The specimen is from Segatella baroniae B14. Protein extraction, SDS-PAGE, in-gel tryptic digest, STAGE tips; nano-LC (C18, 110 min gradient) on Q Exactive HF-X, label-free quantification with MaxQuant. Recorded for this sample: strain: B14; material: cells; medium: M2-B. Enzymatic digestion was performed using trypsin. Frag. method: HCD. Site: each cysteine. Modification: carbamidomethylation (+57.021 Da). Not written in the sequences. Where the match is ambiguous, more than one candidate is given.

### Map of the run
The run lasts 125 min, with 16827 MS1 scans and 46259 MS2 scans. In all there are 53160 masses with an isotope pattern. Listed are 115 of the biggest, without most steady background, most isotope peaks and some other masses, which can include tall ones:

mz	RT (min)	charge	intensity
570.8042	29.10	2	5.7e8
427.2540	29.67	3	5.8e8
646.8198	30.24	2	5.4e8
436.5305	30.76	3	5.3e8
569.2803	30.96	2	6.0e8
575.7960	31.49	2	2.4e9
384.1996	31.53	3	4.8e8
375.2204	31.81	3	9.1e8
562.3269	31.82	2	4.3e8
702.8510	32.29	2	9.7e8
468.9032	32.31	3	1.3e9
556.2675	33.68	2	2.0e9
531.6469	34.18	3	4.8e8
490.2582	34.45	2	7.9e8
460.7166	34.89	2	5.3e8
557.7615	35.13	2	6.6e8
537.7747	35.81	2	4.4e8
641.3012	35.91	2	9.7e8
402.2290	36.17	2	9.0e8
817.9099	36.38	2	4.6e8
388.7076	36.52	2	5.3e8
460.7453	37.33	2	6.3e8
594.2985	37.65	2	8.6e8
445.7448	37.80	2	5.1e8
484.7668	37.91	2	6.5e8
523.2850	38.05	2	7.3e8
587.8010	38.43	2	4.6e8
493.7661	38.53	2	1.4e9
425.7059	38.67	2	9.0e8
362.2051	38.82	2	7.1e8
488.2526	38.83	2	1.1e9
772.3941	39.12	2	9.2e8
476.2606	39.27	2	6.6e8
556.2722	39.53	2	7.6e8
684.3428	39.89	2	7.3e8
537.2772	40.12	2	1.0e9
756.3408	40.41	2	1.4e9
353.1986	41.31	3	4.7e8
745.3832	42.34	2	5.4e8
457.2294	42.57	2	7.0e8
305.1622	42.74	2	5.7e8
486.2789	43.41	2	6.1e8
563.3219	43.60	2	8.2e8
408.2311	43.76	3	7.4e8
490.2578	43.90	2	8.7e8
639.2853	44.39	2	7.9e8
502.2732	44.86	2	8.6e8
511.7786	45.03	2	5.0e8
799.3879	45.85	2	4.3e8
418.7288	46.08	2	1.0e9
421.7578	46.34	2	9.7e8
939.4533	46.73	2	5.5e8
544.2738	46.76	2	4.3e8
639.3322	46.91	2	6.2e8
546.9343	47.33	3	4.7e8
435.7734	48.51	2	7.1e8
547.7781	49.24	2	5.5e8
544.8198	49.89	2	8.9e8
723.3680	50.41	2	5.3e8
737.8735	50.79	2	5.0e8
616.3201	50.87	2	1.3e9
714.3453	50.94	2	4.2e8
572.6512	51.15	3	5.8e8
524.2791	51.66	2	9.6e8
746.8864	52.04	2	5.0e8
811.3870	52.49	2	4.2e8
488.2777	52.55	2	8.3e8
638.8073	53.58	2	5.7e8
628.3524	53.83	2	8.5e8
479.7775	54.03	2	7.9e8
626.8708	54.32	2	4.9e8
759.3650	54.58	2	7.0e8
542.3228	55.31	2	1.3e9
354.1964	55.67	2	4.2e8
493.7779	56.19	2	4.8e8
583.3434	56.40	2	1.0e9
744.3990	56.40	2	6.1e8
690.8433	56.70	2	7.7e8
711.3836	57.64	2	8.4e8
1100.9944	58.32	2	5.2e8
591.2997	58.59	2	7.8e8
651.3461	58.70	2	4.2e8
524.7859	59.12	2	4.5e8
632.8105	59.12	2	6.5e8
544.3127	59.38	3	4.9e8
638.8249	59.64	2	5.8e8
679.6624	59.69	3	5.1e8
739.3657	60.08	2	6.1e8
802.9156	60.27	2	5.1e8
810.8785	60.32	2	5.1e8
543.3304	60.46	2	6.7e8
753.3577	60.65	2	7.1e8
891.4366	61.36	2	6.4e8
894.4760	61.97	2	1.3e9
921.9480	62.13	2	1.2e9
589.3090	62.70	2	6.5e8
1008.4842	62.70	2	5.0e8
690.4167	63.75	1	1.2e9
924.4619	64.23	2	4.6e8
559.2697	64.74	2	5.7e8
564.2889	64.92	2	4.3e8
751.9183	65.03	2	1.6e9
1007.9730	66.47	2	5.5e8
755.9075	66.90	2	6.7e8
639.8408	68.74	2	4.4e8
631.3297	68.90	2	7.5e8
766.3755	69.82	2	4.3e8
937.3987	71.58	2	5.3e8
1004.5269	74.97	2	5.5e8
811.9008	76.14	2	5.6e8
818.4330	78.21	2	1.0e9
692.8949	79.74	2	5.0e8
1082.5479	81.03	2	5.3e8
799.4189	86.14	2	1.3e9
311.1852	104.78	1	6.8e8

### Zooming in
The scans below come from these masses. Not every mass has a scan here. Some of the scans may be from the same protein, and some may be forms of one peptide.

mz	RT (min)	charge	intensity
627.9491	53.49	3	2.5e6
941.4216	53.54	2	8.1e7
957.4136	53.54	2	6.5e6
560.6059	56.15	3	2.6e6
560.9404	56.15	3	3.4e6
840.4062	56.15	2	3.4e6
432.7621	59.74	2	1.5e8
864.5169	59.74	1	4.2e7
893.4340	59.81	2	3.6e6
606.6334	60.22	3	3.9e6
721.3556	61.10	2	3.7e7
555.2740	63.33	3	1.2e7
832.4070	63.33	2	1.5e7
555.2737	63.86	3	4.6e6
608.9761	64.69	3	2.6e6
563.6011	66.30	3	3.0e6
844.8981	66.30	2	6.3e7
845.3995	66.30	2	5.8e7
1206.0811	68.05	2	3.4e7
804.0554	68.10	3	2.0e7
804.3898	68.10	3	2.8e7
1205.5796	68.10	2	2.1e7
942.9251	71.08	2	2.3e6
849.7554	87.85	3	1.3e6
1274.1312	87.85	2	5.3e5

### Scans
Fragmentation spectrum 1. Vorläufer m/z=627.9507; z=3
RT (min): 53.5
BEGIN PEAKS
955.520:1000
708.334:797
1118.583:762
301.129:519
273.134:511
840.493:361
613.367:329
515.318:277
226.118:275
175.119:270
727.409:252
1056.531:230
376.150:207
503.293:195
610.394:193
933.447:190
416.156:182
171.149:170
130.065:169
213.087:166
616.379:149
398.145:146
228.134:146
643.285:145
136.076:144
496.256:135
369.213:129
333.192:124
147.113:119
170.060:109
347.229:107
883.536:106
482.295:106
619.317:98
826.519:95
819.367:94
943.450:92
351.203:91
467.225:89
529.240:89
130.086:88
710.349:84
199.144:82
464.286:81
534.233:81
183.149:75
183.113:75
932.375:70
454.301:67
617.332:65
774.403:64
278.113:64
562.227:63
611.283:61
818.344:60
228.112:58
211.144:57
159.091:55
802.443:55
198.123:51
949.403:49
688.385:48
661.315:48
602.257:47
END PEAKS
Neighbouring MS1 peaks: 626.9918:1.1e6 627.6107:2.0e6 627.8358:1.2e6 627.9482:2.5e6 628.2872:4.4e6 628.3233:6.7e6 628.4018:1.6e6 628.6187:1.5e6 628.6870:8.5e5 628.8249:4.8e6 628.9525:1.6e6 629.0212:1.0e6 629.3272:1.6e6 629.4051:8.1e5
First choice: LNYNNSENPQPDYWK 0.99
Protein: Uncharacterized protein (PBR_1849, D8DUU6, Segatella baroniae)
Matched peaks: y1-NH3 = 130.086 | imm. Y = 136.076 | y1 = 147.113 | imm. W = 159.091 | b2 = 228.134 | y2 = 333.192 | int(PDY) = 376.150 | y7^2 = 467.225 | y3 = 496.256 | int(PDYW) = 562.227 | b5-NH3 = 602.257 | y4 = 611.283 | y5 = 708.334 | y6-NH3 = 819.367 | b8-NH3 = 932.375 | y7 = 933.447 | b8 = 949.403
Looks chimeric with: HYDINPIIDR/2 at m/z 628.32, with y1 = 175.119 | b2 = 301.129 | b3 = 416.156 | b4 = 529.240 | y5 = 613.367 | b5 = 643.285 | y6 = 727.409 | y7 = 840.493 | y8 = 955.520 | y9 = 1118.583

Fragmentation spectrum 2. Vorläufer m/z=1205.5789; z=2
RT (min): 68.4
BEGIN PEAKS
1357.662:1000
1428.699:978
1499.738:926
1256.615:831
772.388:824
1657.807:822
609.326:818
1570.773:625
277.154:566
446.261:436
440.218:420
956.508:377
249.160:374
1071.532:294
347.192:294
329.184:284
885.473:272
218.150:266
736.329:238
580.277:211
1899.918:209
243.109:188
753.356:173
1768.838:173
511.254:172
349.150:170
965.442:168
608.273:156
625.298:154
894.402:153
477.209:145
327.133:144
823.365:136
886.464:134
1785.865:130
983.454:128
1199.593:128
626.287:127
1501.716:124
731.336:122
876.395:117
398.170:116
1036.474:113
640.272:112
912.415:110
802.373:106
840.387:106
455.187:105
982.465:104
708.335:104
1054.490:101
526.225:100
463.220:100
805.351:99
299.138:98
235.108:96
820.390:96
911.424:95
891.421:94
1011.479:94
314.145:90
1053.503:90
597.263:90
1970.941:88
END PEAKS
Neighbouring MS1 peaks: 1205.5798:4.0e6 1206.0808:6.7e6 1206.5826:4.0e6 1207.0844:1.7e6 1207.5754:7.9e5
First choice: LYYANQSAAATGQDALYYVEAK 0.99
Protein: Uncharacterized protein (PBR_1849, D8DUU6, Segatella baroniae)
Matched peaks: y2 = 218.150 | int(YA) = 235.108 | int(NQ) = 243.109 | a2 = 249.160 | b2 = 277.154 | int(YY-CO) = 299.138 | int(ANQ) = 314.145 | int(YY) = 327.133 | y3-H2O = 329.184 | y3 = 347.192 | int(YAN) = 349.150 | int(YYA) = 398.170 | b3 = 440.218 | y4 = 446.261 | int(DALY) = 463.220 | int(YANQ) = 477.209 | b4 = 511.254 | b5-NH3 = 608.273 | y5 = 609.326 | b5 = 625.298 | b6-NH3 = 736.329 | b6 = 753.356 | y6 = 772.388 | b7-NH3 = 823.365 | b7 = 840.387 | y7 = 885.473 | b8-NH3 = 894.402 | b8 = 911.424 | y8 = 956.508 | b9-NH3 = 965.442 | b9 = 982.465 | b10-NH3 = 1036.474 | b10 = 1053.503 | y9 = 1071.532 | y10 = 1199.593 | y11 = 1256.615 | y12 = 1357.662 | y13 = 1428.699 | y14 = 1499.738 | y15 = 1570.773 | y16 = 1657.807 | y17-NH3 = 1768.838 | y17 = 1785.865 | y18 = 1899.918 | y19 = 1970.941

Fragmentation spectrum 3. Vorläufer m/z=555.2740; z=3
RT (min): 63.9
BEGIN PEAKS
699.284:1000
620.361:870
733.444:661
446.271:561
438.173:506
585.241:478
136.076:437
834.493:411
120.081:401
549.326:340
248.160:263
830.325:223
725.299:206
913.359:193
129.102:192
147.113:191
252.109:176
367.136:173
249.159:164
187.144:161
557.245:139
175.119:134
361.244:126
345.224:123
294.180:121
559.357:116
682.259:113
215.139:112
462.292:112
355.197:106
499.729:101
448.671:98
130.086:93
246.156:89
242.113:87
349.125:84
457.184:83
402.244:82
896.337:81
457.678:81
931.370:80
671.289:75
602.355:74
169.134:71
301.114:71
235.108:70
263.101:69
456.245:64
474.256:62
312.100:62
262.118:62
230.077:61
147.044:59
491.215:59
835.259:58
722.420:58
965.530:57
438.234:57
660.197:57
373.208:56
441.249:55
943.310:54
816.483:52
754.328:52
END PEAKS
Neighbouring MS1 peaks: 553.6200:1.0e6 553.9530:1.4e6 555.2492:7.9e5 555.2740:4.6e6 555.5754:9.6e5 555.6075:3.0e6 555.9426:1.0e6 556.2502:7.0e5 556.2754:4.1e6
First choice: HNDAFNMTLASTLTK 0.99
Protein: Uncharacterized protein (PBR_1849, D8DUU6, Segatella baroniae)
Matched peaks: imm. F = 120.081 | y1-H2O = 129.102 | y1-NH3 = 130.086 | y1 = 147.113 | int(TL-CO) = 187.144 | int(TL) = 215.139 | int(ND) = 230.077 | y2 = 248.160 | b2 = 252.109 | int(FN) = 262.118 | int(NDA) = 301.114 | b3-H2O = 349.125 | y3 = 361.244 | b3 = 367.136 | int(TLAS) = 373.208 | b4 = 438.173 | b8-H2O^2 = 457.184 | b8-NH3^2 = 457.678 | y4 = 462.292 | y5 = 549.326 | a5 = 557.245 | b5 = 585.241 | y6-H2O = 602.355 | y6 = 620.361 | a6 = 671.289 | b6-NH3 = 682.259 | b6 = 699.284 | y7 = 733.444 | y8-H2O = 816.483 | b7 = 830.325 | y8 = 834.493 | b8-H2O = 913.359 | b8 = 931.370 | y9 = 965.530

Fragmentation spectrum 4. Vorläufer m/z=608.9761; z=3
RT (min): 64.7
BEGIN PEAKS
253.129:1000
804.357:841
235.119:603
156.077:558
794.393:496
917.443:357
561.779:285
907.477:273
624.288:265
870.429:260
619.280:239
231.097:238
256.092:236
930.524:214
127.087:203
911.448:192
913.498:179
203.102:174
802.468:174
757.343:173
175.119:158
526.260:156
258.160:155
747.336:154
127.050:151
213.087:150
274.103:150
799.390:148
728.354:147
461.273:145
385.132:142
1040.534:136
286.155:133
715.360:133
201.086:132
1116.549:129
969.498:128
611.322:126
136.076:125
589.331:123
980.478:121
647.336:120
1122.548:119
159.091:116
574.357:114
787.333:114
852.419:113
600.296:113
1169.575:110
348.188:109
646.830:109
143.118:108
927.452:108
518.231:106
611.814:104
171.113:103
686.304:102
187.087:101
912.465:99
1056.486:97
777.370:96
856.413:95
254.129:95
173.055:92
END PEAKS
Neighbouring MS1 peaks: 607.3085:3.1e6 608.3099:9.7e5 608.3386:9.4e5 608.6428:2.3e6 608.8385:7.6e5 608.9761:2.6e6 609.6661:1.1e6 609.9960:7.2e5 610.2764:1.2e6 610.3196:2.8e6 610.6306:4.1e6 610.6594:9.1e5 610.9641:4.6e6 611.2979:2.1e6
First choice: HSVWNLGIIGQTNNDR with an M+1 precursor 0.99
Protein: Uncharacterized protein (PBR_1849, D8DUU6, Segatella baroniae)
Matched peaks: imm. W = 159.091 | y1 = 175.119 | y4 = 518.231 | y5 = 619.280 | b5 = 624.288 | y6 = 747.336 | b7-NH3 = 777.370 | y7-NH3 = 787.333 | b7 = 794.393 | y7 = 804.357 | b8 = 907.477 | parent^2 = 912.465 | y8 = 917.443

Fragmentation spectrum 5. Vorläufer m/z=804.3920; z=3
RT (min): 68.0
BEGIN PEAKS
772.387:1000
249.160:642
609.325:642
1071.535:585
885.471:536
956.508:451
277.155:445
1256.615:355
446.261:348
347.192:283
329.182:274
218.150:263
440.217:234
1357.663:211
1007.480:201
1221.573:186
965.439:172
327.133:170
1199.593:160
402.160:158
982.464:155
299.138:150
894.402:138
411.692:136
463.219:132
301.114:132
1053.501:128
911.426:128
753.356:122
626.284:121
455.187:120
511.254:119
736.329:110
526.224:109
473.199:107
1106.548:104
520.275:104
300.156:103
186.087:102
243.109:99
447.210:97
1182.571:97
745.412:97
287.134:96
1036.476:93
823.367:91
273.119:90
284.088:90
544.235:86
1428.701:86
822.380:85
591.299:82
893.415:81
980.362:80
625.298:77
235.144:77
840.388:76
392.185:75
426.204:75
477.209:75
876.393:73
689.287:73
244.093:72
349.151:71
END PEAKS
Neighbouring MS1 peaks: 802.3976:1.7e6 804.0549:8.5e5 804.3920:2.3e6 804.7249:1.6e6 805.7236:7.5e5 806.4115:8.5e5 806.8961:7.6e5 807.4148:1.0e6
First choice: LYYANQSAAATGQDALYYVEAK with an M+1 precursor 0.99
Protein: Uncharacterized protein (PBR_1849, D8DUU6, Segatella baroniae)
Matched peaks: int(AN) = 186.087 | y2 = 218.150 | int(NQ) = 243.109 | int(QD) = 244.093 | a2 = 249.160 | b2 = 277.155 | int(QSA) = 287.134 | int(YY-CO) = 299.138 | int(DAL) = 300.156 | int(GQD) = 301.114 | int(YY) = 327.133 | y3-H2O = 329.182 | y3 = 347.192 | int(YAN) = 349.151 | int(TGQD) = 402.160 | int(YYV) = 426.204 | b3 = 440.217 | y4 = 446.261 | int(DALY) = 463.219 | int(YANQ) = 477.209 | b4 = 511.254 | y10-H2O^2 = 591.299 | y5 = 609.325 | b5 = 625.298 | b6-NH3 = 736.329 | b6 = 753.356 | y6 = 772.387 | b7-H2O = 822.380 | b7-NH3 = 823.367 | b7 = 840.388 | y7 = 885.471 | b8-H2O = 893.415 | b8-NH3 = 894.402 | b8 = 911.426 | y8 = 956.508 | b9-NH3 = 965.439 | b9 = 982.464 | b10-NH3 = 1036.476 | b10 = 1053.501 | y9 = 1071.535 | y10-NH3 = 1182.571 | y10 = 1199.593 | y11 = 1256.615 | y12 = 1357.663 | y13 = 1428.701

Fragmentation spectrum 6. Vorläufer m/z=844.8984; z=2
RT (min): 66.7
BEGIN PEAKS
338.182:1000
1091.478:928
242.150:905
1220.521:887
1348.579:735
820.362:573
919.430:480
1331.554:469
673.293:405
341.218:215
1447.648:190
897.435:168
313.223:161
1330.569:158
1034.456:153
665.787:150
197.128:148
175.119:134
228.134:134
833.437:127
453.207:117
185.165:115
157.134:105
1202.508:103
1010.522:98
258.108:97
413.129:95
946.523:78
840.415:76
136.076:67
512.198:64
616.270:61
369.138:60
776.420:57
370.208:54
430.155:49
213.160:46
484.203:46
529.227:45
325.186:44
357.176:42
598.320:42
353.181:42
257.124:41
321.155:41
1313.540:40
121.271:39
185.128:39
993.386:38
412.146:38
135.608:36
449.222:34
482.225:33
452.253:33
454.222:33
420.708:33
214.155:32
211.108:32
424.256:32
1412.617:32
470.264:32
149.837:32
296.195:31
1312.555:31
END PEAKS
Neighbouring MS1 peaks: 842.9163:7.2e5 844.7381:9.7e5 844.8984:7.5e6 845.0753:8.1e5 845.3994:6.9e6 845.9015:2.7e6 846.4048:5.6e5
First choice: GALVQEGDVFGYDYR 0.99
Protein: Uncharacterized protein (PBR_1849, D8DUU6, Segatella baroniae)
Matched peaks: imm. Y = 136.076 | int(AL-CO) = 157.134 | y1 = 175.119 | int(AL) = 185.128 | int(LV-CO) = 185.165 | int(LV) = 213.160 | a3 = 214.155 | int(VQ) = 228.134 | b3 = 242.150 | int(QE) = 258.108 | a4 = 313.223 | y2-NH3 = 321.155 | y2 = 338.182 | b4 = 341.218 | int(VQE) = 357.176 | int(QEGD) = 430.155 | b5-NH3 = 452.253 | y3 = 453.207 | b6 = 598.320 | y4 = 616.270 | y11-H2O^2 = 665.787 | y5 = 673.293 | y6 = 820.362 | y7 = 919.430 | y8 = 1034.456 | y9 = 1091.478 | y10-H2O = 1202.508 | y10 = 1220.521 | y11-H2O = 1330.569 | y11-NH3 = 1331.554 | y11 = 1348.579 | y12 = 1447.648

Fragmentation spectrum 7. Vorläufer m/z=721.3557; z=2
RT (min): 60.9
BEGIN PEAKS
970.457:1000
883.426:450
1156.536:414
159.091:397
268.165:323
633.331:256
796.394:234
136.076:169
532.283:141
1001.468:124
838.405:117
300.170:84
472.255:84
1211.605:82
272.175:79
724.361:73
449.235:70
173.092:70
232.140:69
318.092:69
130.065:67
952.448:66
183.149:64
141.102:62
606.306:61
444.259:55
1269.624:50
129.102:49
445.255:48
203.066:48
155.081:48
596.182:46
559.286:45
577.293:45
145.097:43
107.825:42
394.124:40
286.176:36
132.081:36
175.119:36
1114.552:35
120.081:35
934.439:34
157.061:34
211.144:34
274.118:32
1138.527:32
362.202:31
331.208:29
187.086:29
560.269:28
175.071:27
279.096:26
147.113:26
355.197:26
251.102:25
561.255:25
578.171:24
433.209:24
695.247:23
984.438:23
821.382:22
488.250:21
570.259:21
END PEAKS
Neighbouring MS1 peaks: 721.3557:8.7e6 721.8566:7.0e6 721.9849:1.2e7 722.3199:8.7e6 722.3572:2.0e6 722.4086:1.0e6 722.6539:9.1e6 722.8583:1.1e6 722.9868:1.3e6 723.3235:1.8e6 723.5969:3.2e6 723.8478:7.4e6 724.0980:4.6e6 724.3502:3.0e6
First choice: ATLWSSYTSNVGR 0.99
Protein: Uncharacterized protein (PBR_1849, D8DUU6, Segatella baroniae)
Matched peaks: imm. Y = 136.076 | a2 = 145.097 | b2-H2O = 155.081 | int(SS-H2O) = 157.061 | imm. W = 159.091 | b2 = 173.092 | int(SS) = 175.071 | y1 = 175.119 | y2 = 232.140 | int(SY) = 251.102 | b3-H2O = 268.165 | int(LW-CO) = 272.175 | int(WS) = 274.118 | b3 = 286.176 | int(LW) = 300.170 | y3 = 331.208 | y8-H2O^2 = 433.209 | a4 = 444.259 | y4 = 445.255 | b4 = 472.255 | int(TLWS) = 488.250 | y5 = 532.283 | b5 = 559.286 | y10-NH3^2 = 570.259 | y6 = 633.331 | y7 = 796.394 | y8 = 883.426 | y9-H2O = 952.448 | y9 = 970.457 | y10-H2O = 1138.527 | y10 = 1156.536 | y11 = 1269.624
Looks chimeric with: SDDYDVNGSPLYNFQSSQK/3 at m/z 721.99, with y1 = 147.113 | b2 = 203.066 | b3 = 318.092 | y3 = 362.202 | y4 = 449.235 | y5 = 577.293 | b5 = 596.182 | b6 = 695.247 | y6 = 724.361 | y7 = 838.405 | y8 = 1001.468 | y9 = 1114.552 | y10 = 1211.605

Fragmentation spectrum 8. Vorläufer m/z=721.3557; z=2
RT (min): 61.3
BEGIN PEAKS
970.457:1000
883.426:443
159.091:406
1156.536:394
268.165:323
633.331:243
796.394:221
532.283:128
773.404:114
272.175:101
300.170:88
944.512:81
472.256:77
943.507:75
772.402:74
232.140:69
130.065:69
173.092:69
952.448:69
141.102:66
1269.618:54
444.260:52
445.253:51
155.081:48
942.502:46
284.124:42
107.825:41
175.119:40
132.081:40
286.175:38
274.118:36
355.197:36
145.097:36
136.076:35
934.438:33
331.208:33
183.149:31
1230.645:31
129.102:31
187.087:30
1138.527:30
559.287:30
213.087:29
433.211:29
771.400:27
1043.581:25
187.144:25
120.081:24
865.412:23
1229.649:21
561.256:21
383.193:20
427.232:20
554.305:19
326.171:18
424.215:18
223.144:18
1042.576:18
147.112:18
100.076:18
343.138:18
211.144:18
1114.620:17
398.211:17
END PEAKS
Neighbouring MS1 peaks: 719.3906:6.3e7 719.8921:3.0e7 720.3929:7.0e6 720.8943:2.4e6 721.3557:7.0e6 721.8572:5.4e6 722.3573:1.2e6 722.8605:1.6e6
The same precursor as scan 7 and at about the same time. Shared peaks include that scan's y4, y5, y6, y7, y8, y9, y10 and y11.
First choice: ATLWSSYTSNVGR 0.99
Protein: Uncharacterized protein (PBR_1849, D8DUU6, Segatella baroniae)
Matched peaks: imm. Y = 136.076 | a2 = 145.097 | b2-H2O = 155.081 | imm. W = 159.091 | b2 = 173.092 | y1 = 175.119 | y2 = 232.140 | b3-H2O = 268.165 | int(LW-CO) = 272.175 | int(WS) = 274.118 | b3 = 286.175 | int(LW) = 300.170 | y3 = 331.208 | y8-H2O^2 = 433.211 | a4 = 444.260 | y4 = 445.253 | b4 = 472.256 | y5 = 532.283 | b5 = 559.287 | y6 = 633.331 | y7 = 796.394 | y8-H2O = 865.412 | y8 = 883.426 | y9-H2O = 952.448 | y9 = 970.457 | y10-H2O = 1138.527 | y10 = 1156.536 | y11 = 1269.618

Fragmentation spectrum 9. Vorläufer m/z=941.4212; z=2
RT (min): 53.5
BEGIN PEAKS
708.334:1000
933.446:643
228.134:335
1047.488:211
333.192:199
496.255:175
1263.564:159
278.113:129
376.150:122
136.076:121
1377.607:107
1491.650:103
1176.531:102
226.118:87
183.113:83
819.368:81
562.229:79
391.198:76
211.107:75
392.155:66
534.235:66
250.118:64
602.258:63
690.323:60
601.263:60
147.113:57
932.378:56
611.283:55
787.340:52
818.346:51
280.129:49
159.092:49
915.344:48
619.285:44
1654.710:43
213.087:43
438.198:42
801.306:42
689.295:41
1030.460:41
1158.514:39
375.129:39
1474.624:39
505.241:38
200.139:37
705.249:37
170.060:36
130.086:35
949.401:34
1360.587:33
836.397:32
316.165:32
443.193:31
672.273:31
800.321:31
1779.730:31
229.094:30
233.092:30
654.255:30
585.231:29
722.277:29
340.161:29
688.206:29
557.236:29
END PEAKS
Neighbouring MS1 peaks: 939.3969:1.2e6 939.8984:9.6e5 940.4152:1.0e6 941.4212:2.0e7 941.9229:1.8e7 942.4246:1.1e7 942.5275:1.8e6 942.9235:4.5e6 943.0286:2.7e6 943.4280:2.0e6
The same neutral mass as scan 1, in a different charge state and at about the same time. Shared peaks include scan 1's b2, b8, y1, y2, y3, y4, y5 and y7.
First choice: LNYNNSENPQPDYWK 0.99
Protein: Uncharacterized protein (PBR_1849, D8DUU6, Segatella baroniae)
Matched peaks: y1-NH3 = 130.086 | imm. Y = 136.076 | y1 = 147.113 | imm. W = 159.092 | a2 = 200.139 | b2-NH3 = 211.107 | int(PD) = 213.087 | int(PQ) = 226.118 | b2 = 228.134 | int(NN) = 229.094 | int(NY-CO) = 250.118 | int(NY) = 278.113 | y2-NH3 = 316.165 | y2 = 333.192 | int(NPQ) = 340.161 | int(PDY) = 376.150 | b3 = 391.198 | int(NYN) = 392.155 | int(PQPD) = 438.198 | y3 = 496.255 | b4 = 505.241 | int(PDYW) = 562.229 | int(PQPDY) = 601.263 | b5-NH3 = 602.258 | y4 = 611.283 | b5 = 619.285 | y5-H2O = 690.323 | y5 = 708.334 | int(PQPDYW) = 787.340 | y6-NH3 = 819.368 | y6 = 836.397 | b8-NH3 = 932.378 | y7 = 933.446 | b8 = 949.401 | y8-NH3 = 1030.460 | y8 = 1047.488 | y9-H2O = 1158.514 | y9 = 1176.531 | y10 = 1263.564 | y11-NH3 = 1360.587 | y11 = 1377.607 | y12-NH3 = 1474.624 | y12 = 1491.650 | y13 = 1654.710

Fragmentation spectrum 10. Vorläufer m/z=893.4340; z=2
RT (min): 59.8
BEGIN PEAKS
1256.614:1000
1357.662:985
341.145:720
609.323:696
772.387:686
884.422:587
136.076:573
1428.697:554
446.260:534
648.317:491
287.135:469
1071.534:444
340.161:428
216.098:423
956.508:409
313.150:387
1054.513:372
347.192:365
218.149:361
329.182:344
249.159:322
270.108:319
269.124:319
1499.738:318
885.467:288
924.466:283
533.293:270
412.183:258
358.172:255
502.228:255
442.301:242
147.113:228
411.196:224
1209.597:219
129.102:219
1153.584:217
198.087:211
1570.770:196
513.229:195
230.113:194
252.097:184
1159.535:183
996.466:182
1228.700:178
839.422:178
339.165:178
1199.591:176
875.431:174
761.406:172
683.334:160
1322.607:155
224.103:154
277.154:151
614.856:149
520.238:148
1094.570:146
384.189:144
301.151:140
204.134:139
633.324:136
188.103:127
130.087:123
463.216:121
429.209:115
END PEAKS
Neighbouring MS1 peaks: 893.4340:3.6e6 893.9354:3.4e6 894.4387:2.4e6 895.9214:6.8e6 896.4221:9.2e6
Relative to scan 2, this peptide measures about 624.29 Da lighter. Recurring here: scan 2's y8, y9, y10, y11, y12, y13, y14 and y15. Moved by the same mass: that scan's b7 to 216.098 (b2 here), b8 to 287.135 (b3 here), b9 to 358.172 (b4 here), b10 to 429.209 (b5 here).
First choice: QSAAATGQDALYYVEAK 0.99
Protein: Uncharacterized protein (PBR_1849, D8DUU6, Segatella baroniae)
Matched peaks: y1-H2O = 129.102 | y1-NH3 = 130.087 | imm. Y = 136.076 | y1 = 147.113 | a2 = 188.103 | b2-H2O = 198.087 | b2 = 216.098 | y2 = 218.149 | int(SAA) = 230.113 | int(LY-CO) = 249.159 | b3-H2O = 269.124 | b3-NH3 = 270.108 | int(LY) = 277.154 | b3 = 287.135 | int(SAAA) = 301.151 | y3-H2O = 329.182 | b4-H2O = 340.161 | b4-NH3 = 341.145 | y3 = 347.192 | b4 = 358.172 | b5-H2O = 411.196 | b5-NH3 = 412.183 | b5 = 429.209 | y4 = 446.260 | int(DALY) = 463.216 | b6-NH3 = 513.229 | y5 = 609.323 | y6 = 772.387 | parent-H2O^2 = 884.422 | y7 = 885.467 | y8 = 956.508 | b11-H2O = 996.466 | y9-NH3 = 1054.513 | y9 = 1071.534 | b12-H2O = 1159.535 | y10 = 1199.591 | y11 = 1256.614 | b13-H2O = 1322.607 | y12 = 1357.662 | y13 = 1428.697 | y14 = 1499.738 | y15 = 1570.770

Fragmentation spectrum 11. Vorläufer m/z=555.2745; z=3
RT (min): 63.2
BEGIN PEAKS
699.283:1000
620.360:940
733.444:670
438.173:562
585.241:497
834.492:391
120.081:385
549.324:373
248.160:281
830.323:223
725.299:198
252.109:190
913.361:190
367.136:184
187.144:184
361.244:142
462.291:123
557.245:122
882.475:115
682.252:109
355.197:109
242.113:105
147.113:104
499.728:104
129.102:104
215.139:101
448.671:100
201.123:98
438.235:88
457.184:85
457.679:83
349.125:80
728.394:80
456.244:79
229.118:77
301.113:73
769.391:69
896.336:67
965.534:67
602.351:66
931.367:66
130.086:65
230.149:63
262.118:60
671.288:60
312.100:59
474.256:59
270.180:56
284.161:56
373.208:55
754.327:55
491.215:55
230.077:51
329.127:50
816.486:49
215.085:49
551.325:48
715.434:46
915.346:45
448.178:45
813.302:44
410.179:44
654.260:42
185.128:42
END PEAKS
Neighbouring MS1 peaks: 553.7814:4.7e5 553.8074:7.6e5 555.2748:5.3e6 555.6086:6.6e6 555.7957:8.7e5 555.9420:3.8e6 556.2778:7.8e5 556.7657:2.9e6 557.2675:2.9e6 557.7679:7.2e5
Same precursor as scan 3. Shared peaks include that scan's y2, y3, y4, y5, y6, y7, y8 and y9.
First choice: HNDAFNMTLASTLTK 0.99
Protein: Uncharacterized protein (PBR_1849, D8DUU6, Segatella baroniae)
Matched peaks: imm. F = 120.081 | y1-H2O = 129.102 | y1-NH3 = 130.086 | y1 = 147.113 | int(LA) = 185.128 | int(TL-CO) = 187.144 | int(TL) = 215.139 | int(ND) = 230.077 | y2-H2O = 230.149 | y2 = 248.160 | b2 = 252.109 | int(FN) = 262.118 | int(NDA) = 301.113 | b3-H2O = 349.125 | y3 = 361.244 | b3 = 367.136 | int(TLAS) = 373.208 | a4 = 410.179 | b4 = 438.173 | int(NDAF) = 448.178 | b8-H2O^2 = 457.184 | b8-NH3^2 = 457.679 | y4 = 462.291 | y5 = 549.324 | a5 = 557.245 | b5 = 585.241 | y6-H2O = 602.351 | y6 = 620.360 | a6 = 671.288 | b6-NH3 = 682.252 | b6 = 699.283 | y7-H2O = 715.434 | y7 = 733.444 | b7-NH3 = 813.302 | y8-H2O = 816.486 | b7 = 830.323 | y8 = 834.492 | b8-H2O = 913.361 | b8 = 931.367 | y9 = 965.534

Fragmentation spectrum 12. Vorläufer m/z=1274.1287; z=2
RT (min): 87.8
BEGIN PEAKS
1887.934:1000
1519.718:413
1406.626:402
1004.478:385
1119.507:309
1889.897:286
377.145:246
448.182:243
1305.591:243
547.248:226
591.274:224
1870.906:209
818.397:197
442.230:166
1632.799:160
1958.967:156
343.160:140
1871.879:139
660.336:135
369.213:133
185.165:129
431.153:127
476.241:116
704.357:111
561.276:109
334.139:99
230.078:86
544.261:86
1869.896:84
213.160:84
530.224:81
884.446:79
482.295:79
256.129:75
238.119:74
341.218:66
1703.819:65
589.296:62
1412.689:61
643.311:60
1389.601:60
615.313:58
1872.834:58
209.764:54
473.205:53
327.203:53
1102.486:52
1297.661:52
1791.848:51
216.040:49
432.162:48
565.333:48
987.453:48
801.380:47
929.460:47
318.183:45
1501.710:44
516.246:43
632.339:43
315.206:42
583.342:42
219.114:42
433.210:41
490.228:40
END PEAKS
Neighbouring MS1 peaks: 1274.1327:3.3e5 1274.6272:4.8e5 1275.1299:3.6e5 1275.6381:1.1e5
First choice: VINDFAPSAILTWDWNIDNNTK 0.99
Protein: Uncharacterized protein (PBR_1849, D8DUU6, Segatella baroniae)
Matched peaks: a2 = 185.165 | b2 = 213.160 | int(FA) = 219.114 | int(ND) = 230.078 | int(APS-H2O) = 238.119 | int(APS) = 256.129 | b3 = 327.203 | int(DFA) = 334.139 | int(IND) = 343.160 | int(PSAI) = 369.213 | int(NDF) = 377.145 | b4 = 442.230 | int(NDFA) = 448.182 | y4 = 476.241 | int(PSAIL) = 482.295 | int(INDF) = 490.228 | int(LTWD) = 516.246 | int(PSAILT) = 583.342 | b5 = 589.296 | y5 = 591.274 | a6 = 632.339 | b6-NH3 = 643.311 | b6 = 660.336 | y6 = 704.357 | y7-NH3 = 801.380 | y7 = 818.397 | y8-NH3 = 987.453 | y8 = 1004.478 | y9-NH3 = 1102.486 | y9 = 1119.507 | y10 = 1305.591 | y11-NH3 = 1389.601 | y11 = 1406.626 | y12-H2O = 1501.710 | y12 = 1519.718 | y13 = 1632.799 | y14 = 1703.819 | y16-H2O = 1869.896 | y16-NH3 = 1870.906 | y16 = 1887.934 | y17 = 1958.967

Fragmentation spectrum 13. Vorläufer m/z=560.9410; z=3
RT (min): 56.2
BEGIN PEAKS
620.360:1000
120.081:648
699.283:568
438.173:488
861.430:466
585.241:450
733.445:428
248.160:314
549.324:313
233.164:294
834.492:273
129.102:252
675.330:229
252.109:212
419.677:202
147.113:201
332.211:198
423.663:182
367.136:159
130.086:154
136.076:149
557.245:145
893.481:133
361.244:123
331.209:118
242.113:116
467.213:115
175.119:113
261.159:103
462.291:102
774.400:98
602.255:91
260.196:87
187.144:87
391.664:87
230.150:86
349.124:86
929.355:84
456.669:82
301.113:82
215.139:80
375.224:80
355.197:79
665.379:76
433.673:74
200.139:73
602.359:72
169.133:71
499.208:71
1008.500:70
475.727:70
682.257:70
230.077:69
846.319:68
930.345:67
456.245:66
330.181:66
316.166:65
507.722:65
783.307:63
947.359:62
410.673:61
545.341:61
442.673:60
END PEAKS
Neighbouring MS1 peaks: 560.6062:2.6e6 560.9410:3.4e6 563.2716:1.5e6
First choice: HNDAFNM(+15.99)TLASTLTK with an M+1 precursor 0.99
Protein: Uncharacterized protein (PBR_1849, D8DUU6, Segatella baroniae)
Matched peaks: imm. F = 120.081 | y1-H2O = 129.102 | y1-NH3 = 130.086 | y1 = 147.113 | int(TL-CO) = 187.144 | int(TL) = 215.139 | int(ND) = 230.077 | y2-H2O = 230.150 | y2 = 248.160 | b2 = 252.109 | int(NDA) = 301.113 | b3-H2O = 349.124 | y3 = 361.244 | b3 = 367.136 | b7^2 = 423.663 | b4 = 438.173 | y4 = 462.291 | y5 = 549.324 | b10-H2O^2 = 557.245 | b5 = 585.241 | y6 = 620.360 | b6-NH3 = 682.257 | b6 = 699.283 | y7 = 733.445 | y8 = 834.492 | b7 = 846.319 | b8-H2O = 929.355 | b8-NH3 = 930.345 | b8 = 947.359

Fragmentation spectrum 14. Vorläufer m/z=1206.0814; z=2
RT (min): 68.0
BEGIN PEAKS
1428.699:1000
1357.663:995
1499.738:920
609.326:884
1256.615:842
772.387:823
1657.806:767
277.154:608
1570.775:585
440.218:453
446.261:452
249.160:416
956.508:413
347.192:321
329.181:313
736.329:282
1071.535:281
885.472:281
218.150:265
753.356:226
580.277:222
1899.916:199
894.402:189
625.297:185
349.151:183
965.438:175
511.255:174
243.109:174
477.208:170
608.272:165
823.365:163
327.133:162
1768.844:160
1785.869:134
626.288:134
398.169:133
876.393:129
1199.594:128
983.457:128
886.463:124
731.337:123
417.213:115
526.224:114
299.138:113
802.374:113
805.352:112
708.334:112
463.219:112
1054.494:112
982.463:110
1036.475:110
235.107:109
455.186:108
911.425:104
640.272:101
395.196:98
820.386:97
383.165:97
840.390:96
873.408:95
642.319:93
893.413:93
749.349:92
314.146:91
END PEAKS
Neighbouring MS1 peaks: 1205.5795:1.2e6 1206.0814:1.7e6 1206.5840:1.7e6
First choice: LYYANQSAAATGQDALYYVEAK with an M+1 precursor 0.99
Protein: Uncharacterized protein (PBR_1849, D8DUU6, Segatella baroniae)
Matched peaks: y2 = 218.150 | int(YA) = 235.107 | int(NQ) = 243.109 | a2 = 249.160 | b2 = 277.154 | int(YY-CO) = 299.138 | int(ANQ) = 314.146 | int(YY) = 327.133 | y3-H2O = 329.181 | y3 = 347.192 | int(YAN) = 349.151 | int(YYA) = 398.169 | b3 = 440.218 | y4 = 446.261 | int(DALY) = 463.219 | int(YANQ) = 477.208 | b4 = 511.255 | b5-NH3 = 608.272 | y5 = 609.326 | b5 = 625.297 | b6-NH3 = 736.329 | b6 = 753.356 | y6 = 772.387 | b7-NH3 = 823.365 | b7 = 840.390 | y7 = 885.472 | b8-H2O = 893.413 | b8-NH3 = 894.402 | b8 = 911.425 | y8 = 956.508 | b9-NH3 = 965.438 | b9 = 982.463 | b10-NH3 = 1036.475 | y9 = 1071.535 | y10 = 1199.594 | y11 = 1256.615 | y12 = 1357.663 | y13 = 1428.699 | y14 = 1499.738 | y15 = 1570.775 | y16 = 1657.806 | y17-NH3 = 1768.844 | y17 = 1785.869 | y18 = 1899.916

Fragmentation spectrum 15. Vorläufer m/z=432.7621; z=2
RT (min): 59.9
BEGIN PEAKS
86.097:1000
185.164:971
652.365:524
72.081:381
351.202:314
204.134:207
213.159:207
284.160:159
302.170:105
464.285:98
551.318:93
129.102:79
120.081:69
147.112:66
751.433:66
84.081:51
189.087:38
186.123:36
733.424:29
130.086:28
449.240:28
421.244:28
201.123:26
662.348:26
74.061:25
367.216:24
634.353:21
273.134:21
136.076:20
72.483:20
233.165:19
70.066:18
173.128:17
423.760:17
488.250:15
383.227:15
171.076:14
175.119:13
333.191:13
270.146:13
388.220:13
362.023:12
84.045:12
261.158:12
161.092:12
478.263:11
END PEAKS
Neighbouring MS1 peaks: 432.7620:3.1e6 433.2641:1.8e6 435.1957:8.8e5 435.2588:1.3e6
First choice: LVTSLFGK 0.99
Protein: Uncharacterized protein (PBR_1849, D8DUU6, Segatella baroniae)
Matched peaks: imm. V = 72.081 | imm. T = 74.061 | imm. K-NH3 = 84.081 | imm. L/I = 86.097 | imm. F = 120.081 | y1-H2O = 129.102 | y1-NH3 = 130.086 | y1 = 147.112 | int(TS-CO) = 161.092 | int(TS-H2O) = 171.076 | int(VT-CO) = 173.128 | a2 = 185.164 | y2-H2O = 186.123 | int(TS) = 189.087 | int(VT) = 201.123 | y2 = 204.134 | b2 = 213.159 | int(LF-CO) = 233.165 | int(LF) = 261.158 | int(TSL-H2O) = 284.160 | int(TSL) = 302.170 | y3-H2O = 333.191 | y3 = 351.202 | y7-H2O^2 = 367.216 | b4-H2O = 383.227 | parent-H2O^2 = 423.760 | int(TSLF) = 449.240 | y4 = 464.285 | y5 = 551.318 | y6-H2O = 634.353 | y6 = 652.365 | y7-H2O = 733.424 | y7 = 751.433

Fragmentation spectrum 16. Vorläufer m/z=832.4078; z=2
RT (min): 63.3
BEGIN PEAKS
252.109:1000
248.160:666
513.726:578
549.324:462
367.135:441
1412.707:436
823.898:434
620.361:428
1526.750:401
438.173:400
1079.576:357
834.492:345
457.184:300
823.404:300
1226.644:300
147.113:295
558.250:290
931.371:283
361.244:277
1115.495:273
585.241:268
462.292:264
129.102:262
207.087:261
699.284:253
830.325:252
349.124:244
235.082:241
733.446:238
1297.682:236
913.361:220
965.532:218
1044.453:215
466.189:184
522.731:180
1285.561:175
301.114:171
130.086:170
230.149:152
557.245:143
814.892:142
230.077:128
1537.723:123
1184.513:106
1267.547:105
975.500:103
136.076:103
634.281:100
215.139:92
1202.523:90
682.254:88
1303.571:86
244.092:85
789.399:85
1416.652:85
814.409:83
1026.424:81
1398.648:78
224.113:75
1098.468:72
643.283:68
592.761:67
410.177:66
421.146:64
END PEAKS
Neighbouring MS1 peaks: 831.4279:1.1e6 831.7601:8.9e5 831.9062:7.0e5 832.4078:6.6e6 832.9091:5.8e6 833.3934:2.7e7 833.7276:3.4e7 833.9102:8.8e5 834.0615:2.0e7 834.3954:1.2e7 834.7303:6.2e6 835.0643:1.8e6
Same neutral mass as scan 11, at another charge and at about the same time. Shared peaks include scan 11's y2, y3, y4, y5, y6, y7, y8 and y9.
First choice: HNDAFNMTLASTLTK 0.99
Protein: Uncharacterized protein (PBR_1849, D8DUU6, Segatella baroniae)
Matched peaks: y1-H2O = 129.102 | y1-NH3 = 130.086 | y1 = 147.113 | int(TL) = 215.139 | a2 = 224.113 | int(ND) = 230.077 | y2-H2O = 230.149 | b2-NH3 = 235.082 | y2 = 248.160 | b2 = 252.109 | int(NDA) = 301.114 | b3-H2O = 349.124 | y3 = 361.244 | b3 = 367.135 | a4 = 410.177 | b4-NH3 = 421.146 | b4 = 438.173 | b8-H2O^2 = 457.184 | y4 = 462.292 | b8^2 = 466.189 | b9-H2O^2 = 513.726 | b9^2 = 522.731 | y5 = 549.324 | a5 = 557.245 | b10^2 = 558.250 | b5 = 585.241 | b11-H2O^2 = 592.761 | y6 = 620.361 | b12-H2O^2 = 643.283 | b6-NH3 = 682.254 | b6 = 699.284 | y7 = 733.446 | parent-H2O^2 = 823.404 | parent-NH3^2 = 823.898 | b7 = 830.325 | y8 = 834.492 | b8-H2O = 913.361 | b8 = 931.371 | y9 = 965.532 | b9 = 1044.453 | y10 = 1079.576 | b10-NH3 = 1098.468 | b10 = 1115.495 | b11-H2O = 1184.513 | b11 = 1202.523 | y11 = 1226.644 | b12-H2O = 1285.561 | y12 = 1297.682 | b12 = 1303.571 | b13-H2O = 1398.648 | y13 = 1412.707 | b13 = 1416.652 | y14 = 1526.750

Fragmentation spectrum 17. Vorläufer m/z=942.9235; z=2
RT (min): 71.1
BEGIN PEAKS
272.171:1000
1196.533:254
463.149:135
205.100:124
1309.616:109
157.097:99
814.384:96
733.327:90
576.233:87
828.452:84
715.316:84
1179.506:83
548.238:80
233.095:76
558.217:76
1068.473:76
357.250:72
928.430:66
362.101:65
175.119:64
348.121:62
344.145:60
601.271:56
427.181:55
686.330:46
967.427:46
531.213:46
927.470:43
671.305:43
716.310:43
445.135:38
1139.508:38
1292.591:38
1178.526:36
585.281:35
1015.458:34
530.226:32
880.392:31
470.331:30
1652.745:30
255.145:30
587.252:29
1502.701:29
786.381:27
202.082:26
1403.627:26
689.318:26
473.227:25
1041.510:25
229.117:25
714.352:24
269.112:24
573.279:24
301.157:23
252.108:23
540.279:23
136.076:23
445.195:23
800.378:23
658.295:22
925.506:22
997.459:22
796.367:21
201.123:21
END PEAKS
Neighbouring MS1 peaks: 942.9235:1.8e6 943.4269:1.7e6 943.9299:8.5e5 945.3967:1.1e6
First choice: TMDDLLGATSFHNVNSY 0.99
Protein: Uncharacterized protein (PBR_1849, D8DUU6, Segatella baroniae)
Matched peaks: imm. Y = 136.076 | int(DL-CO) = 201.123 | int(NS) = 202.082 | a2 = 205.100 | int(DL) = 229.117 | b2 = 233.095 | int(HN) = 252.108 | y2 = 269.112 | int(DDL) = 344.145 | b3 = 348.121 | int(MDD) = 362.101 | b4-H2O = 445.135 | b4 = 463.149 | a5 = 548.238 | b5-H2O = 558.217 | b5 = 576.233 | b6-H2O = 671.305 | b6 = 689.318 | y6-H2O = 715.316 | y6 = 733.327 | y7 = 880.392 | y8 = 967.427 | y9 = 1068.473 | y10 = 1139.508 | y11-H2O = 1178.526 | y11-NH3 = 1179.506 | y11 = 1196.533 | y12-NH3 = 1292.591 | y12 = 1309.616 | b13 = 1403.627 | b14 = 1502.701 | y15 = 1652.745

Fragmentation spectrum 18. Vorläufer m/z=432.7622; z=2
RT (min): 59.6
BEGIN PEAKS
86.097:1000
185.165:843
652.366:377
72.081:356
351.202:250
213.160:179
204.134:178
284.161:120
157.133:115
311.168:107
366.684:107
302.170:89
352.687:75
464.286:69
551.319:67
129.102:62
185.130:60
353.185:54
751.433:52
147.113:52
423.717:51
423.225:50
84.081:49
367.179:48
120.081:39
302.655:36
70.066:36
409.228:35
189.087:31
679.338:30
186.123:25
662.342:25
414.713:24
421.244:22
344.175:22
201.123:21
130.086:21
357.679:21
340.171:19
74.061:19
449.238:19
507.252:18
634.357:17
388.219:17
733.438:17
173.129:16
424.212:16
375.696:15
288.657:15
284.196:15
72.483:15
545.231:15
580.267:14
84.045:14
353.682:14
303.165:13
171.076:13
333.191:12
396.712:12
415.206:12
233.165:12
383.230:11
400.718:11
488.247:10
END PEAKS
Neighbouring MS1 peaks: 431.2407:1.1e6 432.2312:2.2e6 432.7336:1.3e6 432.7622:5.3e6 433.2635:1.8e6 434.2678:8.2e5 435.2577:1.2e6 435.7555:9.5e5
The same precursor as scan 15 and at about the same time. Shared peaks include that scan's b2, y1, y2, y3, y4, y5, y6 and y7.
First choice: LVTSLFGK 0.99
Protein: Uncharacterized protein (PBR_1849, D8DUU6, Segatella baroniae)
Matched peaks: imm. V = 72.081 | imm. T = 74.061 | imm. K-NH3 = 84.081 | imm. L/I = 86.097 | imm. F = 120.081 | y1-H2O = 129.102 | y1-NH3 = 130.086 | y1 = 147.113 | int(TS-H2O) = 171.076 | int(VT-CO) = 173.129 | a2 = 185.165 | y2-H2O = 186.123 | int(TS) = 189.087 | int(VT) = 201.123 | y2 = 204.134 | b2 = 213.160 | int(TSL-H2O) = 284.161 | int(TSL) = 302.170 | y3-H2O = 333.191 | y3 = 351.202 | b4-H2O = 383.230 | int(TSLF) = 449.238 | y4 = 464.286 | y5 = 551.319 | y6-H2O = 634.357 | y6 = 652.366 | y7 = 751.433

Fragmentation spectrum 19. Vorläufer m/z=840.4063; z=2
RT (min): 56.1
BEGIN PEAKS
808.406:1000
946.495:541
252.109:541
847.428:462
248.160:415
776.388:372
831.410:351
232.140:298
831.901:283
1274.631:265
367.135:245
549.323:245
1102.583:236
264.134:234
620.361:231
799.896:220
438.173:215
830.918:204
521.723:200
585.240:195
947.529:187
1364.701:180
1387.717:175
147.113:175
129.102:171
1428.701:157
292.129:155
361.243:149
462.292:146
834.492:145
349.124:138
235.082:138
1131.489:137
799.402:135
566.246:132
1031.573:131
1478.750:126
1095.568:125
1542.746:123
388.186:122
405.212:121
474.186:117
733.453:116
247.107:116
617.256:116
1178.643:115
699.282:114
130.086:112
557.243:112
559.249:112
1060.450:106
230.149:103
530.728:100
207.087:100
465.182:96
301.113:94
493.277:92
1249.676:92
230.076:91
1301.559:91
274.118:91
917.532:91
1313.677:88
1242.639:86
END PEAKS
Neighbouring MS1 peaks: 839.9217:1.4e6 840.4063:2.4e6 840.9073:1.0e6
Against scan 11, the neutral mass is about 16.00 Da heavier. The peaks in common include scan 11's b6, y1, y2, y3, y4, y5, y6 and y8.
First choice: HNDAFNM(+15.99)TLASTLTK 0.99
Protein: Uncharacterized protein (PBR_1849, D8DUU6, Segatella baroniae)
Matched peaks: y1-H2O = 129.102 | y1-NH3 = 130.086 | y1 = 147.113 | int(ND) = 230.076 | y2-H2O = 230.149 | b2-NH3 = 235.082 | y2 = 248.160 | b2 = 252.109 | int(NDA) = 301.113 | b3-H2O = 349.124 | y3 = 361.243 | b3 = 367.135 | b4 = 438.173 | y4 = 462.292 | b8-H2O^2 = 465.182 | b8^2 = 474.186 | b9-H2O^2 = 521.723 | b9^2 = 530.728 | y5 = 549.323 | b10-H2O^2 = 557.243 | b10^2 = 566.246 | b5 = 585.240 | y6 = 620.361 | b6 = 699.282 | parent-CH4SO^2 = 808.406 | y8 = 834.492 | y9-CH4SO = 917.532 | y10-CH4SO = 1031.573 | b9 = 1060.450 | y10 = 1095.568 | b10 = 1131.489 | y11-CH4SO = 1178.643 | y11 = 1242.639 | y12-CH4SO = 1249.676 | b12-H2O = 1301.559 | y12 = 1313.677 | y13-CH4SO = 1364.701 | y13 = 1428.701 | y14-CH4SO = 1478.750 | y14 = 1542.746

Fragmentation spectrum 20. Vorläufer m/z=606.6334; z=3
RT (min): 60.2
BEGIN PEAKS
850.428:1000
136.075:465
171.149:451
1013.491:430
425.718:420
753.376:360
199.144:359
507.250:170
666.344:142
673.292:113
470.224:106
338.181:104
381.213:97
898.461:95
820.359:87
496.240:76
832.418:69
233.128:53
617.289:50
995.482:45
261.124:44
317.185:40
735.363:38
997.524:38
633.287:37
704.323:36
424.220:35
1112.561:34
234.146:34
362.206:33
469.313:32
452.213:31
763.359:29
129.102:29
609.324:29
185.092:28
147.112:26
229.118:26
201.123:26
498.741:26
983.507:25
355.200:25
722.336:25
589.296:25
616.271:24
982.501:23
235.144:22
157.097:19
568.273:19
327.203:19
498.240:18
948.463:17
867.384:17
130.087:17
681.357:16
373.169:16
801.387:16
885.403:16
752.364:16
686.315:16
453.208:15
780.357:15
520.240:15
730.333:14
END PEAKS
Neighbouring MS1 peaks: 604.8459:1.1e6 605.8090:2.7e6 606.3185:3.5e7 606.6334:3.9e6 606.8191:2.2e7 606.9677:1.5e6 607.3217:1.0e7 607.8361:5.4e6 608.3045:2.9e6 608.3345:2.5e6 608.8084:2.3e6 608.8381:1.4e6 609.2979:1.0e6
First choice: KGALVQEGDVFGYDYR with an M+1 precursor 0.80; else none of these 0.20
Protein: Uncharacterized protein (PBR_1849, D8DUU6, Segatella baroniae), if the peptide is right
Matched peaks: imm. Y = 136.075 | y2 = 338.181 | b7-NH3^2 = 355.200 | y3 = 453.208 | b5 = 469.313 | y4 = 616.271 | y5 = 673.292 | y6 = 820.359 | b9 = 898.461 | b10 = 997.524

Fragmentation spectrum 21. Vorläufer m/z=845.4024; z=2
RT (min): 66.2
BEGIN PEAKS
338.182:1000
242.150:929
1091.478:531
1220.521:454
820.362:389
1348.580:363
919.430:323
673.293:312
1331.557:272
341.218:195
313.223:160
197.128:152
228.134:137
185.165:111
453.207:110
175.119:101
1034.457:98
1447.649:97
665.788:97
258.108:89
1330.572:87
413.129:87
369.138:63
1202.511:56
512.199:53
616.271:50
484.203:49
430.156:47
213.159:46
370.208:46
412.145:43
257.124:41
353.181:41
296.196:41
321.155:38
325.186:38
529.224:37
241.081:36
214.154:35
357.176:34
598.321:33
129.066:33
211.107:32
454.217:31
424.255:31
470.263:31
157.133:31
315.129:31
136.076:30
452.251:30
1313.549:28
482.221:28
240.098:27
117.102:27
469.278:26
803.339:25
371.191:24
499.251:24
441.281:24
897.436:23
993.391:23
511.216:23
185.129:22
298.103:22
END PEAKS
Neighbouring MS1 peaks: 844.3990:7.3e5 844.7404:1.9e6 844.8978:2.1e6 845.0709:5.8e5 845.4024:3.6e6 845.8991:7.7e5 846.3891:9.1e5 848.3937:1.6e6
First choice: GALVQEGDVFGYDYR with an M+1 precursor 0.99
Protein: Uncharacterized protein (PBR_1849, D8DUU6, Segatella baroniae)
Matched peaks: b2 = 129.066 | imm. Y = 136.076 | int(AL-CO) = 157.133 | y1 = 175.119 | int(AL) = 185.129 | int(LV-CO) = 185.165 | int(LV) = 213.159 | a3 = 214.154 | int(VQ) = 228.134 | int(QE-H2O) = 240.098 | b3 = 242.150 | int(QE) = 258.108 | a4 = 313.223 | int(QEG) = 315.129 | y2-NH3 = 321.155 | y2 = 338.182 | b4 = 341.218 | int(VQE) = 357.176 | int(QEGD) = 430.156 | a5 = 441.281 | b5-NH3 = 452.251 | y3 = 453.207 | b5 = 469.278 | int(LVQE) = 470.263 | b6 = 598.321 | y4 = 616.271 | y11-H2O^2 = 665.788 | y5 = 673.293 | y6-NH3 = 803.339 | y6 = 820.362 | y7 = 919.430 | y8 = 1034.457 | y9 = 1091.478 | y10-H2O = 1202.511 | y10 = 1220.521 | y11-H2O = 1330.572 | y11-NH3 = 1331.557 | y11 = 1348.580 | y12 = 1447.649

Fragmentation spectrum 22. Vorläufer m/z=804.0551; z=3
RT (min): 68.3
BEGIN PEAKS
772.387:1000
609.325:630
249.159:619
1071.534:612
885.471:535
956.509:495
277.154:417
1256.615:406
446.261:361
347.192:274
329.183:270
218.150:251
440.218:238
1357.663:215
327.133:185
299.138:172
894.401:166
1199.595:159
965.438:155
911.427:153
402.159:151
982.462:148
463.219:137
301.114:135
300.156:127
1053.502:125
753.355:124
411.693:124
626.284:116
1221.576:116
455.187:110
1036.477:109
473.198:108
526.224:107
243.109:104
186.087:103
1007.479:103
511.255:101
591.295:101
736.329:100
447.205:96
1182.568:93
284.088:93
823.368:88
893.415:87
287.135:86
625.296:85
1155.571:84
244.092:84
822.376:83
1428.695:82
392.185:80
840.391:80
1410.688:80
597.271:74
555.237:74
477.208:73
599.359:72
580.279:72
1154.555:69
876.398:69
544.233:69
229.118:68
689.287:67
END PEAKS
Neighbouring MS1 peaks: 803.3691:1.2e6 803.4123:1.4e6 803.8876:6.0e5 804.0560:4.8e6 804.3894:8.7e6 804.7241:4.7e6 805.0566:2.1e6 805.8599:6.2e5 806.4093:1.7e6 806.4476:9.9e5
The same neutral mass as scan 2, in a different charge state and at about the same time. Shared peaks include scan 2's y6, y7, y8, y9, y10, y11, y12 and y13.
First choice: LYYANQSAAATGQDALYYVEAK 0.99
Protein: Uncharacterized protein (PBR_1849, D8DUU6, Segatella baroniae)
Matched peaks: int(AN) = 186.087 | y2 = 218.150 | int(VE) = 229.118 | int(NQ) = 243.109 | int(QD) = 244.092 | a2 = 249.159 | b2 = 277.154 | int(QSA) = 287.135 | int(YY-CO) = 299.138 | int(DAL) = 300.156 | int(GQD) = 301.114 | int(YY) = 327.133 | y3-H2O = 329.183 | y3 = 347.192 | int(YVE) = 392.185 | int(TGQD) = 402.159 | b3 = 440.218 | y4 = 446.261 | int(DALY) = 463.219 | int(YANQ) = 477.208 | b4 = 511.255 | y10-H2O^2 = 591.295 | y5 = 609.325 | b5 = 625.296 | b6-NH3 = 736.329 | b6 = 753.355 | y6 = 772.387 | b7-H2O = 822.376 | b7-NH3 = 823.368 | b7 = 840.391 | y7 = 885.471 | b8-H2O = 893.415 | b8-NH3 = 894.401 | b8 = 911.427 | y8 = 956.509 | b9-NH3 = 965.438 | b9 = 982.462 | b10-NH3 = 1036.477 | b10 = 1053.502 | y9 = 1071.534 | b11 = 1154.555 | y10-NH3 = 1182.568 | y10 = 1199.595 | y11 = 1256.615 | y12 = 1357.663 | y13-H2O = 1410.688 | y13 = 1428.695

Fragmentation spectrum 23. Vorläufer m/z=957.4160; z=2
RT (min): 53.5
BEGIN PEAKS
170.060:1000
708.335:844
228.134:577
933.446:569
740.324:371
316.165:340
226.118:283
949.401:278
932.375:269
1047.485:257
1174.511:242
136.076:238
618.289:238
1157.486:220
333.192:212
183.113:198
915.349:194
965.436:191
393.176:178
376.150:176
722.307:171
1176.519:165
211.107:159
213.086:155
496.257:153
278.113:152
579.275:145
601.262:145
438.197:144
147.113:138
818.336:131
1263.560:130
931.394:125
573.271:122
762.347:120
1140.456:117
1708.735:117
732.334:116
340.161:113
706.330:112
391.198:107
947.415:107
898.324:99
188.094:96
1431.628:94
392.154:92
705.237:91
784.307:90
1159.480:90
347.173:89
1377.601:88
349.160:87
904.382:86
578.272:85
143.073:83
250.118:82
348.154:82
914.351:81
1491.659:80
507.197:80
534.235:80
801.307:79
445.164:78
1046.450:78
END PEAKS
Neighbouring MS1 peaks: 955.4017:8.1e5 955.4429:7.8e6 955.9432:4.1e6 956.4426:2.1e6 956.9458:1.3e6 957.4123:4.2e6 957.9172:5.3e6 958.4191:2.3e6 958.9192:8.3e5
First choice: unassigned

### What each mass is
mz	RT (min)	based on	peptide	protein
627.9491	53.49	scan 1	LNYNNSENPQPDYWK	Uncharacterized protein (D8DUU6)
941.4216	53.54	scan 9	LNYNNSENPQPDYWK	Uncharacterized protein (D8DUU6)
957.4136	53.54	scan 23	not assigned	-
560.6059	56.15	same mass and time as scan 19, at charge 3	HNDAFNM(+15.99)TLASTLTK	Uncharacterized protein (D8DUU6)
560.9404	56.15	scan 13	HNDAFNM(+15.99)TLASTLTK with an M+1 precursor	Uncharacterized protein (D8DUU6)
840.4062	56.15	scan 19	HNDAFNM(+15.99)TLASTLTK	Uncharacterized protein (D8DUU6)
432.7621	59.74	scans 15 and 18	LVTSLFGK	Uncharacterized protein (D8DUU6)
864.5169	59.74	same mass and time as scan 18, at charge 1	LVTSLFGK	Uncharacterized protein (D8DUU6)
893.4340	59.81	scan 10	QSAAATGQDALYYVEAK	Uncharacterized protein (D8DUU6)
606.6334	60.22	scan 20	KGALVQEGDVFGYDYR with an M+1 precursor (uncertain)	Uncharacterized protein (D8DUU6), if the peptide is right
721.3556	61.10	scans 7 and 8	ATLWSSYTSNVGR	Uncharacterized protein (D8DUU6)
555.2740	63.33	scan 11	HNDAFNMTLASTLTK	Uncharacterized protein (D8DUU6)
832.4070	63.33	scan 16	HNDAFNMTLASTLTK	Uncharacterized protein (D8DUU6)
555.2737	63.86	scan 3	HNDAFNMTLASTLTK	Uncharacterized protein (D8DUU6)
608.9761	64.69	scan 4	HSVWNLGIIGQTNNDR with an M+1 precursor	Uncharacterized protein (D8DUU6)
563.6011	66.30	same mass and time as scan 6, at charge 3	GALVQEGDVFGYDYR	Uncharacterized protein (D8DUU6)
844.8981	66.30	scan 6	GALVQEGDVFGYDYR	Uncharacterized protein (D8DUU6)
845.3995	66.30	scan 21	GALVQEGDVFGYDYR with an M+1 precursor	Uncharacterized protein (D8DUU6)
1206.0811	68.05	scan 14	LYYANQSAAATGQDALYYVEAK with an M+1 precursor	Uncharacterized protein (D8DUU6)
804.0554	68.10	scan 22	LYYANQSAAATGQDALYYVEAK	Uncharacterized protein (D8DUU6)
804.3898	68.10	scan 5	LYYANQSAAATGQDALYYVEAK with an M+1 precursor	Uncharacterized protein (D8DUU6)
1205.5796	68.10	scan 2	LYYANQSAAATGQDALYYVEAK	Uncharacterized protein (D8DUU6)
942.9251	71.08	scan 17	TMDDLLGATSFHNVNSY	Uncharacterized protein (D8DUU6)
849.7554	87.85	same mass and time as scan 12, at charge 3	VINDFAPSAILTWDWNIDNNTK	Uncharacterized protein (D8DUU6)
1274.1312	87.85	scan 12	VINDFAPSAILTWDWNIDNNTK	Uncharacterized protein (D8DUU6)

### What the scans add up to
- Scans 1, 2, 3, 4, 5, 6, 7, 8, 9, 10, 11, 12, 13, 14, 15, 16, 17, 18, 19, 21 and 22: 10 peptides of Uncharacterized protein (PBR_1849, D8DUU6, Segatella baroniae). These scans cover residues 268-297, 306-320, 363-399, 404-419, 423-439, 464-478 and 484-496 of its 849 residues. Scan 20 may belong here too.